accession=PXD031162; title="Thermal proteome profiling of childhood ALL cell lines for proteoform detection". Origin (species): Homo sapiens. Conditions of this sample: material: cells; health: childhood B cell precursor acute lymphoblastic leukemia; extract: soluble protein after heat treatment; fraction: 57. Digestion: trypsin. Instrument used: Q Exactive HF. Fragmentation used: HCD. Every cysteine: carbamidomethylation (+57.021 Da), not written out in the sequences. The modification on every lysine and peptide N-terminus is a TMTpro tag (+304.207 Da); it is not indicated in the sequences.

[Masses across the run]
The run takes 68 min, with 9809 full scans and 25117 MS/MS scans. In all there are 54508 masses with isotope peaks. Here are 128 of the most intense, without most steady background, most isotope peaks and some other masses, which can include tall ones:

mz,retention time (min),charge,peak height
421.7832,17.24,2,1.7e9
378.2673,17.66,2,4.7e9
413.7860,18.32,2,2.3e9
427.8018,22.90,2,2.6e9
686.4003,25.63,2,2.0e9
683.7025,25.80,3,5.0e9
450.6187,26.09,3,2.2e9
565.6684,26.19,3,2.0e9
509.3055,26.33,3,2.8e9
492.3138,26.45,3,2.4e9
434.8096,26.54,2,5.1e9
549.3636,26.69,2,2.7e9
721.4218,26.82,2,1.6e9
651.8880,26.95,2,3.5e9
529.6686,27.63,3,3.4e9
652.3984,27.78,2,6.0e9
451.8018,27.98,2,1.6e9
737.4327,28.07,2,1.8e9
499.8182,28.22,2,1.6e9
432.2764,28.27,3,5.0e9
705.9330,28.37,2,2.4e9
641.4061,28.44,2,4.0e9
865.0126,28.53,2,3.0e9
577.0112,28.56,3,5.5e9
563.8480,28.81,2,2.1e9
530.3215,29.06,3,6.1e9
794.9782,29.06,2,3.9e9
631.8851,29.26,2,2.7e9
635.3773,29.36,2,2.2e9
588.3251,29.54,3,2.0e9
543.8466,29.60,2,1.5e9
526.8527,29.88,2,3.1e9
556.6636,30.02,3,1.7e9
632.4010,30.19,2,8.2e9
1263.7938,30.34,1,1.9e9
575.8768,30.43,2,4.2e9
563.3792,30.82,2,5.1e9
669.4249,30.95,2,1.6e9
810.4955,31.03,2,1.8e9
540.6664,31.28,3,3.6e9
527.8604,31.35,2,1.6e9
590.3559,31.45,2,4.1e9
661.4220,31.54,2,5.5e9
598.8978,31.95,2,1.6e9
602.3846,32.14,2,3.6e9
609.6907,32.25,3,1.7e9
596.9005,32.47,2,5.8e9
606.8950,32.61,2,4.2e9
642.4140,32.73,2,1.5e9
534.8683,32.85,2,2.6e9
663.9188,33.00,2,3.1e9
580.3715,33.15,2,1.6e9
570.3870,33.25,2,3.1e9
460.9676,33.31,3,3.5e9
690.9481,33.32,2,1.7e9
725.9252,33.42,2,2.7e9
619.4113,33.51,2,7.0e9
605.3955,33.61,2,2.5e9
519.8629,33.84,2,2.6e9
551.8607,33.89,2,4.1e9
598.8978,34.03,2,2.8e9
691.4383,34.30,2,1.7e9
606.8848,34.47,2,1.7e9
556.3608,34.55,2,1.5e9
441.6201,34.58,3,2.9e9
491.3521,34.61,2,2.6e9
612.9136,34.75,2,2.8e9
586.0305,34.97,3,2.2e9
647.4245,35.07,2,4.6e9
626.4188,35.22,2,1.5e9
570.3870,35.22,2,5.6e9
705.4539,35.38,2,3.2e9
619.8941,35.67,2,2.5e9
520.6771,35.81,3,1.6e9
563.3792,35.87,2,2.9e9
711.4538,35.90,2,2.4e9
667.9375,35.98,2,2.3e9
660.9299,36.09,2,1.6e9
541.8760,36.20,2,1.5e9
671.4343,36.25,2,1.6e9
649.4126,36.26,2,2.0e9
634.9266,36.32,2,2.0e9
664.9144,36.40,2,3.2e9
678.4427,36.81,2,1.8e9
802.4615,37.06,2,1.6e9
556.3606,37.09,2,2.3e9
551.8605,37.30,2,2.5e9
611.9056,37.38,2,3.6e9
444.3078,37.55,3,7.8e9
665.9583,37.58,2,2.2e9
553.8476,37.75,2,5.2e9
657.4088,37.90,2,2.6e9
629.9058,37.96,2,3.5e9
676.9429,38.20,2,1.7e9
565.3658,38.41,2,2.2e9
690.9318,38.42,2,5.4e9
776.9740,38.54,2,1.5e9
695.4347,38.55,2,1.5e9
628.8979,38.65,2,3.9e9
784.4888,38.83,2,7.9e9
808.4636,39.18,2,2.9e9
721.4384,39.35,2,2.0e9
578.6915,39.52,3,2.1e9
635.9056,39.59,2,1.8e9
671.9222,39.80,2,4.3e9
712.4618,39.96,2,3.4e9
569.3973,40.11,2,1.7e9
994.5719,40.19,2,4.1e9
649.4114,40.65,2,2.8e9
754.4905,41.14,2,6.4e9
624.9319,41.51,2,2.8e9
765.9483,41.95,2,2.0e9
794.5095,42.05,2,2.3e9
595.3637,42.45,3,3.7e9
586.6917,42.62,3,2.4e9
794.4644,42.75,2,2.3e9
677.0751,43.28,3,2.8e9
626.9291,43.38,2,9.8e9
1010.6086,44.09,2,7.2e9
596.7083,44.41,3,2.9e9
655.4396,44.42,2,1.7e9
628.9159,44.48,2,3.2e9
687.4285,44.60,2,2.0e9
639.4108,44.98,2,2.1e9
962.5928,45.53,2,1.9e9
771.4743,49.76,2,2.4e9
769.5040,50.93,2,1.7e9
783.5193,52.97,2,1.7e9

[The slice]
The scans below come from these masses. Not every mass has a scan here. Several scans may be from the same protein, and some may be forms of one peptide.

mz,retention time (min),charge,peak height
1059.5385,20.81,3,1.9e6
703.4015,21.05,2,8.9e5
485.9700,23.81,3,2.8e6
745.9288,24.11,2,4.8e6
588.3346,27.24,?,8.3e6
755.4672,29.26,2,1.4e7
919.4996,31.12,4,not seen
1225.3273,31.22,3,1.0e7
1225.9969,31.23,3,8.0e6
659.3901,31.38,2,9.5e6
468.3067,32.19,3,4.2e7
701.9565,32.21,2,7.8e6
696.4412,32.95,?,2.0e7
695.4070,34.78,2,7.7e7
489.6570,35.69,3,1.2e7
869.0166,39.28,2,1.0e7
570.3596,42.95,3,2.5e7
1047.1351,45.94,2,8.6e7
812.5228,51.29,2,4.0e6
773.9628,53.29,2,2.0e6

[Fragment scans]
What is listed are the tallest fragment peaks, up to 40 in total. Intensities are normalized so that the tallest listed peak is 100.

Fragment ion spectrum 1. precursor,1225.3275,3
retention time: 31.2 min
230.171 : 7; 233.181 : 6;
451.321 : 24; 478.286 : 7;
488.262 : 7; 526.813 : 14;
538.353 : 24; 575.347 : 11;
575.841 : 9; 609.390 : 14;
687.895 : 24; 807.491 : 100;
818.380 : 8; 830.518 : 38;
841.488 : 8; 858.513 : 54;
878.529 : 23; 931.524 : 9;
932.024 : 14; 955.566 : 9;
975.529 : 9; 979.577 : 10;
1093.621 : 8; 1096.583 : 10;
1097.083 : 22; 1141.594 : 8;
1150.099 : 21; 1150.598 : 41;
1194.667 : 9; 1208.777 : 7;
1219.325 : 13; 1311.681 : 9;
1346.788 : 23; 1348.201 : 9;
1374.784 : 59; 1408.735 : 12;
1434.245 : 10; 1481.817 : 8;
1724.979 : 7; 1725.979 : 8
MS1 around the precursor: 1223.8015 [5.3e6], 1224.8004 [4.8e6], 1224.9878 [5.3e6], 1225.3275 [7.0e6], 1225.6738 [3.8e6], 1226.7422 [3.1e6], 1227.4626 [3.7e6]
Candidate: NRPSVPPPPQPPGVHSAGDSSLTNTAPTASK as its M+1 isotope
P(correct): 80%
Assigned peaks: 807.491 y5, 1374.784 b10, 858.513 b5, 1150.598 y21^2 isotope, 830.518 a5, 538.353 y2, 451.321 y1, 687.895 b10^2, 1346.788 a10, 878.529 y6, 1097.083 b19^2 isotope, 1150.099 y21^2, 526.813 b7^2, 932.024 b15^2 isotope, 609.390 y3, 1219.325 prec-NH3^3, 1096.583 b19^2, 979.577 y7, 1194.667 y9, 955.566 b6, 931.524 b15^2, 1093.621 y8, 841.488 b5-NH3, 1141.594 y21-NH3^2, 1725.979 b14 isotope, 1481.817 y12, 488.262 internal PPGVH, 478.286 b6^2, 1724.979 b14

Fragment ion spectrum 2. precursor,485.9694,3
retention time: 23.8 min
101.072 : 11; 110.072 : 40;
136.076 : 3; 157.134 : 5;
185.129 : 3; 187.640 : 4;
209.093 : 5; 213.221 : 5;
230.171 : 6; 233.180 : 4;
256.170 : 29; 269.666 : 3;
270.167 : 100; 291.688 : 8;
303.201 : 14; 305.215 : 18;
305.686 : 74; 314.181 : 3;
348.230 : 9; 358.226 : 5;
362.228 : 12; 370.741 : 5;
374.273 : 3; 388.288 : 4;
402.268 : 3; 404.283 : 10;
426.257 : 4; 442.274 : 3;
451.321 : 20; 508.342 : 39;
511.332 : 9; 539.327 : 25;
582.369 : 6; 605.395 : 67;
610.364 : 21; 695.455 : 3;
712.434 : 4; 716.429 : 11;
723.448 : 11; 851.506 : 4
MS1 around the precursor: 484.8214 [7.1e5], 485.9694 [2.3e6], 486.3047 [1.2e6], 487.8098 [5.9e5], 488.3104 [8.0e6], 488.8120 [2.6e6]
Candidate: PHALQPGK
P(correct): 99%
Assigned peaks: 270.167 b2^2, 305.686 b3^2, 605.395 y3, 110.072 immonium H, 508.342 y2, 539.327 b2, 610.364 b3, 451.321 y1, 305.215 intact tag, 303.201 y3^2, 362.228 b4^2, 716.429 y4-NH3, 101.072 immonium Q, 723.448 b4, 511.332 a2, 582.369 a3, 157.134 internal AL-CO, 851.506 b5, 426.257 b5^2, 374.273 a1, 695.455 a4, 185.129 internal AL, 402.268 b1

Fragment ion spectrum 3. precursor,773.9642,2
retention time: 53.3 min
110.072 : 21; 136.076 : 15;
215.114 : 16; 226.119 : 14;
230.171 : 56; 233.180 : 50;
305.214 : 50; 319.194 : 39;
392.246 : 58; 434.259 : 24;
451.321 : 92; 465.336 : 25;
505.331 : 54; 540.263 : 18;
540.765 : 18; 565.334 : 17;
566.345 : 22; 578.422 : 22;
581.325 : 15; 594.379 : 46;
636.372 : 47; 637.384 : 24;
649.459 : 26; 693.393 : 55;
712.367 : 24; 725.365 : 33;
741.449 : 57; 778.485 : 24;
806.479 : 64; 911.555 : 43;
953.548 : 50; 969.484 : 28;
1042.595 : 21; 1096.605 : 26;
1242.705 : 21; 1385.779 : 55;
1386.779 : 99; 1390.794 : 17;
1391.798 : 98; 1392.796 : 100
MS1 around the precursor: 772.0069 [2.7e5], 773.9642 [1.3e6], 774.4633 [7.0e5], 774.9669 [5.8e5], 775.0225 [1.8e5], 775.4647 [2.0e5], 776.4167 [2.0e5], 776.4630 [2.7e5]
Candidate: SLMGIFE(me)K
P(correct): 40%
Close rivals: SLGMIFE(me)K (35%)
Assigned peaks (best match): 451.321 y1, 806.479 b5, 392.246 b1, 741.449 y3, 693.393 b4, 505.331 b2, 305.214 intact tag, 953.548 b6, 636.372 b3, 594.379 y2, 911.555 y5, 1096.605 b7, 778.485 a5, 1042.595 y6

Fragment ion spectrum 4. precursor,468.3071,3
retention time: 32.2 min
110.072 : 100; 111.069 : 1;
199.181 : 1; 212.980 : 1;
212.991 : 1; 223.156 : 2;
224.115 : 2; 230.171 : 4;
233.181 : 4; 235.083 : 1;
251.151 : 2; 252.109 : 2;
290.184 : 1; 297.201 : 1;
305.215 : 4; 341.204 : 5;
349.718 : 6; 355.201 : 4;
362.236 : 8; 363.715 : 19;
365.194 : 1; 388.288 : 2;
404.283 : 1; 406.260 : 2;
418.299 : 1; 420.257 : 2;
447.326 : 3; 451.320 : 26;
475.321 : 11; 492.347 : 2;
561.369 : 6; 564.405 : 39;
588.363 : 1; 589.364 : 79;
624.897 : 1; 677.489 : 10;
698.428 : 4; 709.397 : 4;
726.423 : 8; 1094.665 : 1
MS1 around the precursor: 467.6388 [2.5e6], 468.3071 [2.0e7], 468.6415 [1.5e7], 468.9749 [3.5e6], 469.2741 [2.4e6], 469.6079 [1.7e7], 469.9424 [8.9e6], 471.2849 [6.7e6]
Candidate: GINHLLK
P(correct): 99%
Assigned peaks: 110.072 immonium H, 589.364 b3, 564.405 y2, 451.320 y1, 363.715 b4^2, 475.321 b2, 677.489 y3, 362.236 b1, 726.423 b4, 561.369 a3, 305.215 intact tag, 709.397 b4-NH3, 698.428 a4, 355.201 b4-NH3^2, 447.326 a2, 224.115 internal NH-CO, 223.156 internal HL-CO, 251.151 internal HL, 420.257 b5^2, 252.109 internal NH, 365.194 internal INH

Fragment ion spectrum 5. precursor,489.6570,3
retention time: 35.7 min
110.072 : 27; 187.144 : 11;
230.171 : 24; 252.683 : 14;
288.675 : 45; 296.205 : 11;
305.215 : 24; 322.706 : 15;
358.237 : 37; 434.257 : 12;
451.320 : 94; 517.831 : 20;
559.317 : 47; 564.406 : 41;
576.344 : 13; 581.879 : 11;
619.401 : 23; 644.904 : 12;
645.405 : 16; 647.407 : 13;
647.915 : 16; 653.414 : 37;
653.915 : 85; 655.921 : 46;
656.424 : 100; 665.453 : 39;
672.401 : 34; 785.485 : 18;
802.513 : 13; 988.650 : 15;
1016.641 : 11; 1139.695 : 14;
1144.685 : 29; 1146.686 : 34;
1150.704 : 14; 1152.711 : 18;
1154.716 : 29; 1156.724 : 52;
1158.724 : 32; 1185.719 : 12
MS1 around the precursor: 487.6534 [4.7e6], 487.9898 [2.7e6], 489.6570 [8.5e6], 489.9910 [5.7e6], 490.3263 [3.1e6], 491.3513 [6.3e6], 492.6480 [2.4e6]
Candidate: RDLLTLK
P(correct): 95%
Assigned peaks: 451.320 y1, 559.317 b2-NH3, 288.675 b2^2, 564.406 y2, 665.453 y3, 672.401 b3-NH3, 305.215 intact tag, 785.485 b4-NH3, 988.650 a6, 802.513 b4, 576.344 b2, 1016.641 b6

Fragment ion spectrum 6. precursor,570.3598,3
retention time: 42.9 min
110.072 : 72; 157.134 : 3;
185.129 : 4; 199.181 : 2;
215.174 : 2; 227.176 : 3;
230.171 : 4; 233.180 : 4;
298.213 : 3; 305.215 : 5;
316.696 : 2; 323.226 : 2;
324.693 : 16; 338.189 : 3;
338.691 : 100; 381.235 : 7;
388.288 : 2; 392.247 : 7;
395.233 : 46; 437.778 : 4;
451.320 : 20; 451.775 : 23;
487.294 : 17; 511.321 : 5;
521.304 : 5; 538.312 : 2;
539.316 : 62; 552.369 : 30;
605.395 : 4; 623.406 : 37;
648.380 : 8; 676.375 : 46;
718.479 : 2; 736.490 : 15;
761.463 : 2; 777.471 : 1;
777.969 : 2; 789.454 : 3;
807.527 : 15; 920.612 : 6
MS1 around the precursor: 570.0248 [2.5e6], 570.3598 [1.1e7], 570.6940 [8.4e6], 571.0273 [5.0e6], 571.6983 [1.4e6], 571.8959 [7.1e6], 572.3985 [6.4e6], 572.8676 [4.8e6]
Candidate: SFHILAIATK
P(correct): 99%
Assigned peaks: 338.691 b3^2, 110.072 immonium H, 539.316 b2, 395.233 b4^2, 676.375 b3, 623.406 y3, 552.369 y2, 451.775 b5^2, 451.320 y1, 487.294 b6^2, 736.490 y4, 807.527 y5, 648.380 a3, 392.247 b1, 920.612 y6, 511.321 a2, 521.304 b2-H2O, 305.215 intact tag, 185.129 internal LA, 605.395 y3-H2O, 789.454 b4, 157.134 internal LA-CO, 298.213 internal ILA, 227.176 internal IL, 718.479 y4-H2O, 199.181 internal IL-CO, 761.463 a4

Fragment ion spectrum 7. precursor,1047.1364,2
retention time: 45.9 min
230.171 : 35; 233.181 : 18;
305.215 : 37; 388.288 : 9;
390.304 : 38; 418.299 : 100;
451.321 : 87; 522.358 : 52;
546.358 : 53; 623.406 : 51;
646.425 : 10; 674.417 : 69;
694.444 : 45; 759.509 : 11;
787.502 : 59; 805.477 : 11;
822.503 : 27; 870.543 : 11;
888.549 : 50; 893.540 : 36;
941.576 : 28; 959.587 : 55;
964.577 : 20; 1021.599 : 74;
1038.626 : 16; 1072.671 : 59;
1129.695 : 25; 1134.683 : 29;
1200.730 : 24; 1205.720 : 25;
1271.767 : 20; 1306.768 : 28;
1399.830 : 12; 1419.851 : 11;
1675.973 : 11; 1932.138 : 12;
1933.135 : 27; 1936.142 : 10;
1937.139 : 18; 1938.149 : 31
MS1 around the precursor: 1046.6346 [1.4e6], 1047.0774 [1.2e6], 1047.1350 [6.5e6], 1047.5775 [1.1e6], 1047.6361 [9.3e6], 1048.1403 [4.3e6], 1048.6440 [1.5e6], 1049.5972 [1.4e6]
Candidate: IQQLTALGAAQATAK
P(correct): 99%
Assigned peaks: 418.299 b1, 451.321 y1, 1021.599 y8, 674.417 b3, 1072.671 b7, 787.502 b4, 959.587 b6, 546.358 b2, 522.358 y2, 623.406 y3, 888.549 b5, 694.444 y4, 390.304 a1, 305.215 intact tag, 893.540 y6, 1134.683 y9, 941.576 b6-H2O, 1306.768 y11, 822.503 y5, 1129.695 b8, 1205.720 y10, 1200.730 b9, 964.577 y7, 1271.767 b10, 1038.626 prec-NH3^2, 1399.830 b11, 805.477 y5-NH3, 759.509 a4, 1419.851 y12, 1675.973 y14, 870.543 b5-H2O, 646.425 a3

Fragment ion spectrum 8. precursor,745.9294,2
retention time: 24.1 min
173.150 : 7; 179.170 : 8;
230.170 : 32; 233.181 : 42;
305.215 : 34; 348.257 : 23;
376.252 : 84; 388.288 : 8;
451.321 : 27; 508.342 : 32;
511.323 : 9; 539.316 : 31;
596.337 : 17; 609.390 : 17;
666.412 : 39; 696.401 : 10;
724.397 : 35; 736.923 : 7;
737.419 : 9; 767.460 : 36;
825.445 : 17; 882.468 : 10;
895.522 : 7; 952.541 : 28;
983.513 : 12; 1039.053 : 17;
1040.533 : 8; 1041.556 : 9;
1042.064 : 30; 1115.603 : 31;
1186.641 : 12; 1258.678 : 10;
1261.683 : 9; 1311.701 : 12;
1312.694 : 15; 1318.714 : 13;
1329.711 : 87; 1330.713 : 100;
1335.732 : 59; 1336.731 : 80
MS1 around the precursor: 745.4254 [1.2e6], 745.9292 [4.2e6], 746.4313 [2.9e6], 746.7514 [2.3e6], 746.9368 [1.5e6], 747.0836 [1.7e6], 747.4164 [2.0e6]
Candidate: AYGQTGTGK
P(correct): 99%
Assigned peaks: 376.252 b1, 666.412 y4, 767.460 y5, 724.397 b4, 305.215 intact tag, 508.342 y2, 539.316 b2, 1115.603 y8, 952.541 y7, 451.321 y1, 348.257 a1, 825.445 b5, 609.390 y3, 596.337 b3, 983.513 b7, 882.468 b6, 696.401 a4, 737.419 prec-NH3^2, 511.323 a2, 1040.533 b8, 895.522 y6, 736.923 prec-H2O^2

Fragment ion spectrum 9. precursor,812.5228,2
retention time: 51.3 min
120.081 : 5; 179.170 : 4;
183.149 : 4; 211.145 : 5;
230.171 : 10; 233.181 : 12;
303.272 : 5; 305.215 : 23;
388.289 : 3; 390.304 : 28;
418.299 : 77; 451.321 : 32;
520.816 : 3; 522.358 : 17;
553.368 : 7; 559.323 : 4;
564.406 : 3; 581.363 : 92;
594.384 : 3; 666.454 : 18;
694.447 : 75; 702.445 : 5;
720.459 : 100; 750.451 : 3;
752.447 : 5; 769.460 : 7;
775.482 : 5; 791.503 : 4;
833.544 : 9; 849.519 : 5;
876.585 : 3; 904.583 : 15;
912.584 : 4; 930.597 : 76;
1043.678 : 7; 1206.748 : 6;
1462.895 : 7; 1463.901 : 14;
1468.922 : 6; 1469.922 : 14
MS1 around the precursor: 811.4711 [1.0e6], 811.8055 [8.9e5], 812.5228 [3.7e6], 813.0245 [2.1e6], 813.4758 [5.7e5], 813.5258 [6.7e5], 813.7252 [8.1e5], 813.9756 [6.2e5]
Candidate: IYIPLPTAK
P(correct): 99%
Assigned peaks: 720.459 y4, 581.363 b2, 418.299 b1, 930.597 y6, 694.447 b3, 451.321 y1, 390.304 a1, 305.215 intact tag, 666.454 a3, 522.358 y2, 904.583 b5, 833.544 y5, 553.368 a2, 1043.678 y7, 1206.748 y8, 702.445 y4-H2O, 211.145 internal IP, 912.584 y6-H2O, 183.149 internal IP-CO, 791.503 b4, 876.585 a5

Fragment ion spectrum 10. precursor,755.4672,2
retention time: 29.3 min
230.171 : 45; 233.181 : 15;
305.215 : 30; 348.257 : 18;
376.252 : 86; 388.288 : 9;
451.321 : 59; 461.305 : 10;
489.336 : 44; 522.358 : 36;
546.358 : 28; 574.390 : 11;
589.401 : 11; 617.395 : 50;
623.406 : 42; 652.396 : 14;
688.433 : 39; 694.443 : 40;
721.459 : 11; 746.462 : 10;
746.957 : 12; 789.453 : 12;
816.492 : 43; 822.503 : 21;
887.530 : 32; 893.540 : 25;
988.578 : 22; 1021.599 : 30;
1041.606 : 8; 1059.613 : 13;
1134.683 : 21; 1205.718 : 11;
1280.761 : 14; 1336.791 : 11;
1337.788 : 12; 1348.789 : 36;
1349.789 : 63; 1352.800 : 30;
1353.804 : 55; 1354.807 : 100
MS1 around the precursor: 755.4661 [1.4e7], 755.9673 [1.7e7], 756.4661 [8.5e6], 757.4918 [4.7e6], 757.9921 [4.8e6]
Compared with scan 7, this peptide measures about 583.34 Da lighter. Shared peaks include that scan's y1, y2, y3, y4, y5, y6, y8 and y9. Shifted by that mass: that scan's b6 to 376.252 (b1 here), b7 to 489.336 (b2 here), b8 to 546.358 (b3 here), b9 to 617.395 (b4 here), b10 to 688.433 (b5 here).
Candidate: ALGAAQATAK
P(correct): 99%
Assigned peaks: 376.252 b1, 451.321 y1, 617.395 b4, 489.336 b2, 816.492 b6, 623.406 y3, 694.443 y4, 688.433 b5, 522.358 y2, 887.530 b7, 1021.599 y8, 305.215 intact tag, 546.358 b3, 893.540 y6, 988.578 b8, 822.503 y5, 1134.683 y9, 348.257 a1, 1059.613 b9, 746.957 prec-NH3^2, 589.401 a4, 746.462 prec-H2O^2, 1041.606 b9-H2O

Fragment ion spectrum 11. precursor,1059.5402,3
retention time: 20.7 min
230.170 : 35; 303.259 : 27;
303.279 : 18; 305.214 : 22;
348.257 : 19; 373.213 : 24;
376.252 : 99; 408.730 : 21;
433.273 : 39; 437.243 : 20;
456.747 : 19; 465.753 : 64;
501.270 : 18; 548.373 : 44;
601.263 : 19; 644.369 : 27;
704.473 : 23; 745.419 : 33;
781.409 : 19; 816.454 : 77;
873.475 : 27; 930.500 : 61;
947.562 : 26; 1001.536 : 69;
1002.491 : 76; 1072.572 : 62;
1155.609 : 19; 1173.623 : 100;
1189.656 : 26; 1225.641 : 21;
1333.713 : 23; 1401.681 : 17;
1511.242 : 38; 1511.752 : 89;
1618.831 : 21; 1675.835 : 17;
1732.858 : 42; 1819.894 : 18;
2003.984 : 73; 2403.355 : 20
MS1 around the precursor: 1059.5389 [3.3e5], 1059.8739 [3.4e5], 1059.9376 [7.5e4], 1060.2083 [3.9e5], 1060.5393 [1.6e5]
Candidate: AGPNTAGGAATPSSGGGGGGGGSGGGAGGERPK
P(correct): 99%
Assigned peaks: 1173.623 b11, 376.252 b1, 816.454 b6, 1002.491 y22^2, 2003.984 y22, 1001.536 b9, 1072.572 b10, 930.500 b8, 548.373 y2, 1732.858 y19, 433.273 b2, 745.419 b5, 873.475 b7, 644.369 b4, 1189.656 y10, 947.562 y6, 1333.713 y12, 704.473 y3, 305.214 intact tag, 1618.831 y17, 1155.609 b11-H2O, 781.409 y16^2, 348.257 a1, 1819.894 y20, 1675.835 y18

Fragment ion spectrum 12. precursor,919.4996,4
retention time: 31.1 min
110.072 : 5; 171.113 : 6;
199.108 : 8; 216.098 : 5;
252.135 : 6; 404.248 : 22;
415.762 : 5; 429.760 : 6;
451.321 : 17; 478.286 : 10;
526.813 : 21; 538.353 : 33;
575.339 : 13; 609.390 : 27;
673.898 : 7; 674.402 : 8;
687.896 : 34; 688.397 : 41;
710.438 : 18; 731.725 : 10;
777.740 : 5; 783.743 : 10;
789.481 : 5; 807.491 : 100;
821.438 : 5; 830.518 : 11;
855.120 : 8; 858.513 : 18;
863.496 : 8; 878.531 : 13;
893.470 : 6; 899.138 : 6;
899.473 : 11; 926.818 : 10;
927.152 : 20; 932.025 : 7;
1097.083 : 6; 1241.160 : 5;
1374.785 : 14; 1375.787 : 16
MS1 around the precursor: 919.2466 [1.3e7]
Candidate: NRPSVPPPPQPPGVHSAGDSSLTNTAPTASK as its M+2 isotope
P(correct): 85%
Assigned peaks: 807.491 y5, 688.397 b10^2 isotope, 687.896 b10^2, 538.353 y2, 609.390 y3, 404.248 y5^2, 526.813 b7^2, 858.513 b5, 710.438 y4, 451.321 y1, 1375.787 b10 isotope, 1374.785 b10, 575.339 b8^2, 878.531 y6, 830.518 a5, 478.286 b6^2, 199.108 internal PT, 171.113 internal PT-CO, 252.135 internal PPG, 429.760 b5^2, 110.072 immonium H, 789.481 y5-H2O, 216.098 internal TN

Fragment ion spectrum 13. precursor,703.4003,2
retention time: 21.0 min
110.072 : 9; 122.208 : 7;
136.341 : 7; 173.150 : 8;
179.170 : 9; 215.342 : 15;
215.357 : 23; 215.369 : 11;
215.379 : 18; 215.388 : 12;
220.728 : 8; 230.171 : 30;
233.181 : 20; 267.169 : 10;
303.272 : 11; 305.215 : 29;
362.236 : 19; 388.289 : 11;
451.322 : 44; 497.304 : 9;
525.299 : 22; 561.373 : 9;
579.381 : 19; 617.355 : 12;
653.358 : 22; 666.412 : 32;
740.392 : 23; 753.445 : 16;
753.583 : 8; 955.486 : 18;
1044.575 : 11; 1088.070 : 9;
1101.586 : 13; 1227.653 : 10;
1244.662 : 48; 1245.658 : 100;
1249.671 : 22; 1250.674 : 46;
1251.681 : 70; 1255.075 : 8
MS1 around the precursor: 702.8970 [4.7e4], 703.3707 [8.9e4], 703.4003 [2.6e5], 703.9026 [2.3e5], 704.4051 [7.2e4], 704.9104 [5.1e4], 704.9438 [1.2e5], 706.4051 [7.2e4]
Candidate: GYQSSQK
P(correct): 99%
Assigned peaks: 451.322 y1, 666.412 y3, 305.215 intact tag, 740.392 b4, 525.299 b2, 653.358 b3, 579.381 y2, 362.236 b1, 955.486 b6, 753.445 y4, 1044.575 y6, 497.304 a2, 561.373 y2-H2O

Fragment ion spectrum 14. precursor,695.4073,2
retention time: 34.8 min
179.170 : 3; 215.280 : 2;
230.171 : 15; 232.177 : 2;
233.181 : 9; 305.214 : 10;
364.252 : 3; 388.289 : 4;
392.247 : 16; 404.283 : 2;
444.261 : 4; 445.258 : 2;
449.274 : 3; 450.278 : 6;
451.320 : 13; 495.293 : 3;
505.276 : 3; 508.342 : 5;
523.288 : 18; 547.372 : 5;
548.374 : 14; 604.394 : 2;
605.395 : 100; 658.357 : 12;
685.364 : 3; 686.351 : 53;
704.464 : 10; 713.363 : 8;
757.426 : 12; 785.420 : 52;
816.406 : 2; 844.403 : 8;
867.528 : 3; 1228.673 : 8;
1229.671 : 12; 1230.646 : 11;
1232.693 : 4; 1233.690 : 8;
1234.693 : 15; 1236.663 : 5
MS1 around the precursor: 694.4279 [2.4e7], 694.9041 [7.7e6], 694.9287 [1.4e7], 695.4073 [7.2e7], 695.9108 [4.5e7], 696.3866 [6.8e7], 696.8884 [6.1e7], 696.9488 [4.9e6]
Candidate: SMYVPGK
P(correct): 99%
Assigned peaks: 605.395 y3, 686.351 b3, 785.420 b4, 523.288 b2, 392.247 b1, 451.320 y1, 658.357 a3, 757.426 a4, 704.464 y4, 305.214 intact tag, 508.342 y2, 495.293 a2, 364.252 a1, 867.528 y5, 505.276 b2-H2O

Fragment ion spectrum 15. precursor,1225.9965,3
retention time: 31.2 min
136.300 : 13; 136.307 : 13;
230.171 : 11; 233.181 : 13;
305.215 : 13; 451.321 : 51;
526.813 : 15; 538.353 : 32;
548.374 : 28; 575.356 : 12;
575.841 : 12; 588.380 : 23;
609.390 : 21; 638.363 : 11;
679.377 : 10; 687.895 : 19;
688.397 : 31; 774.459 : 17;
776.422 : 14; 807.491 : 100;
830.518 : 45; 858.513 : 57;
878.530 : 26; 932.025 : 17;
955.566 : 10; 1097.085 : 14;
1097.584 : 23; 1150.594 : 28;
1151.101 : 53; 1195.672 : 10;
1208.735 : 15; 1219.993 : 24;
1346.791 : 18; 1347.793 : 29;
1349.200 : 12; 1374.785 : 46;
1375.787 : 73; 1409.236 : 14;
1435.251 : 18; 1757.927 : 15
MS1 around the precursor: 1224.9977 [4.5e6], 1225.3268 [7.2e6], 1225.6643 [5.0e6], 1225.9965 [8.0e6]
Candidate: NRPSVPPPPQPPGVHSAGDSSLTNTAPTASK as its M+3 isotope
P(correct): 80%
Close rivals: NRPSVPPPPQPPGVHSAGDSSLTN(deam)TAPTASK as its M+2 isotope (5%)
Assigned peaks (best match): 807.491 y5, 1375.787 b10 isotope, 858.513 b5, 451.321 y1, 1374.785 b10, 830.518 a5, 538.353 y2, 688.397 b10^2 isotope, 1347.793 a10 isotope, 878.530 y6, 609.390 y3, 687.895 b10^2, 1346.791 a10, 526.813 b7^2, 305.215 intact tag, 575.356 b2, 955.566 b6, 679.377 b10-NH3^2

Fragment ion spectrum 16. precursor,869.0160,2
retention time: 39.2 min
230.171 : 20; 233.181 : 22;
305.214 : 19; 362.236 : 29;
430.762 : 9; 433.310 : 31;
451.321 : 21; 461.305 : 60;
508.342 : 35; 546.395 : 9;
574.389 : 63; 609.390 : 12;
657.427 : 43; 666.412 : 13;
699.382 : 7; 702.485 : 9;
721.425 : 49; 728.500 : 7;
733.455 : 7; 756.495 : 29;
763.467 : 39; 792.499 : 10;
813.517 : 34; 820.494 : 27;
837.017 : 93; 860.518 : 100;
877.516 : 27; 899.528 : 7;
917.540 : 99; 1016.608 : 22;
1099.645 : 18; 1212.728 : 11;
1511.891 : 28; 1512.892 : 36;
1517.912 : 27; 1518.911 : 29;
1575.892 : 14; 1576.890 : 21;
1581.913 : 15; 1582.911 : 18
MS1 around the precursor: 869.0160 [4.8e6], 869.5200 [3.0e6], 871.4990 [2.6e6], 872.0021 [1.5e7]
Candidate: GVLM(ox)VGPPGTGK
P(correct): 99%
Assigned peaks: 860.518 y6, 917.540 y7, 837.017 prec-CH4SO^2, 574.389 b3, 461.305 b2, 721.425 b4, 657.427 b4-CH4SO, 763.467 y5, 508.342 y2, 813.517 b6-CH4SO, 433.310 a2, 756.495 b5-CH4SO, 362.236 b1, 820.494 b5, 877.516 b6, 1016.608 y8, 451.321 y1, 305.214 intact tag, 1099.645 y9-CH4SO, 666.412 y4, 609.390 y3, 1212.728 y10-CH4SO, 792.499 a5, 546.395 a3, 430.762 y6^2, 899.528 y7-H2O

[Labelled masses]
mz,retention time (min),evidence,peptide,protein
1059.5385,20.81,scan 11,AGPNTAGGAATPSSGGGGGGGGSGGGAGGERPK,KIF3C
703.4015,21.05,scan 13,GYQSSQK,HDGF
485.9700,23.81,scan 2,PHALQPGK,DPP9
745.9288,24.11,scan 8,AYGQTGTGK,KIF3C (or a close relative)
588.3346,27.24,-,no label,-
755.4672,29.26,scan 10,ALGAAQATAK,PFDN5
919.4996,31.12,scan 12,NRPSVPPPPQPPGVHSAGDSSLTNTAPTASK as its M+2 isotope,ARHGAP17
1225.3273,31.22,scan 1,NRPSVPPPPQPPGVHSAGDSSLTNTAPTASK as its M+1 isotope (uncertain),"ARHGAP17, if the peptide is right"
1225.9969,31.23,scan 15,NRPSVPPPPQPPGVHSAGDSSLTNTAPTASK as its M+3 isotope (uncertain),ARHGAP17
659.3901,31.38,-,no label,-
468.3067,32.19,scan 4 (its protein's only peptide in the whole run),GINHLLK,PRIM1 (rests on one peptide)
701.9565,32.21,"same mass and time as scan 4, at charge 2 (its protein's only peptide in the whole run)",GINHLLK,PRIM1 (rests on one peptide)
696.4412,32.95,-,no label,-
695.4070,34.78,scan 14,SMYVPGK,PFDN5
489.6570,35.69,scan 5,RDLLTLK,OTC
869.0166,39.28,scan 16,GVLM(ox)VGPPGTGK,KATNAL1 (or a close relative)
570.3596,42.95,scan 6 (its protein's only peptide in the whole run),SFHILAIATK,SEH1L (rests on one peptide)
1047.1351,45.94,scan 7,IQQLTALGAAQATAK,PFDN5
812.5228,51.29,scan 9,IYIPLPTAK,KATNAL1
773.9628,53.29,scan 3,SLMGIFE(me)K (only a guess),-

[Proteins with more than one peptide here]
- Scans 7, 10 and 14: 3 peptides of Prefoldin subunit 5 (PFDN5, Q99471). These scans cover residues 69-75 and 139-153 of its 154 residues.
- Scans 8 and 11: 2 peptides of Kinesin-like protein KIF3C (KIF3C, O14782). These scans cover residues 95-103 and 256-288 of its 793 residues. 1 of the peptides could also come from a close relative.
- Scans 9 and 16: 2 peptides of Katanin p60 ATPase-containing subunit A-like 1 (KATNAL1, Q9BW62). These scans cover residues 243-254 and 376-384 of its 490 residues. 1 of the peptides could also come from a close relative.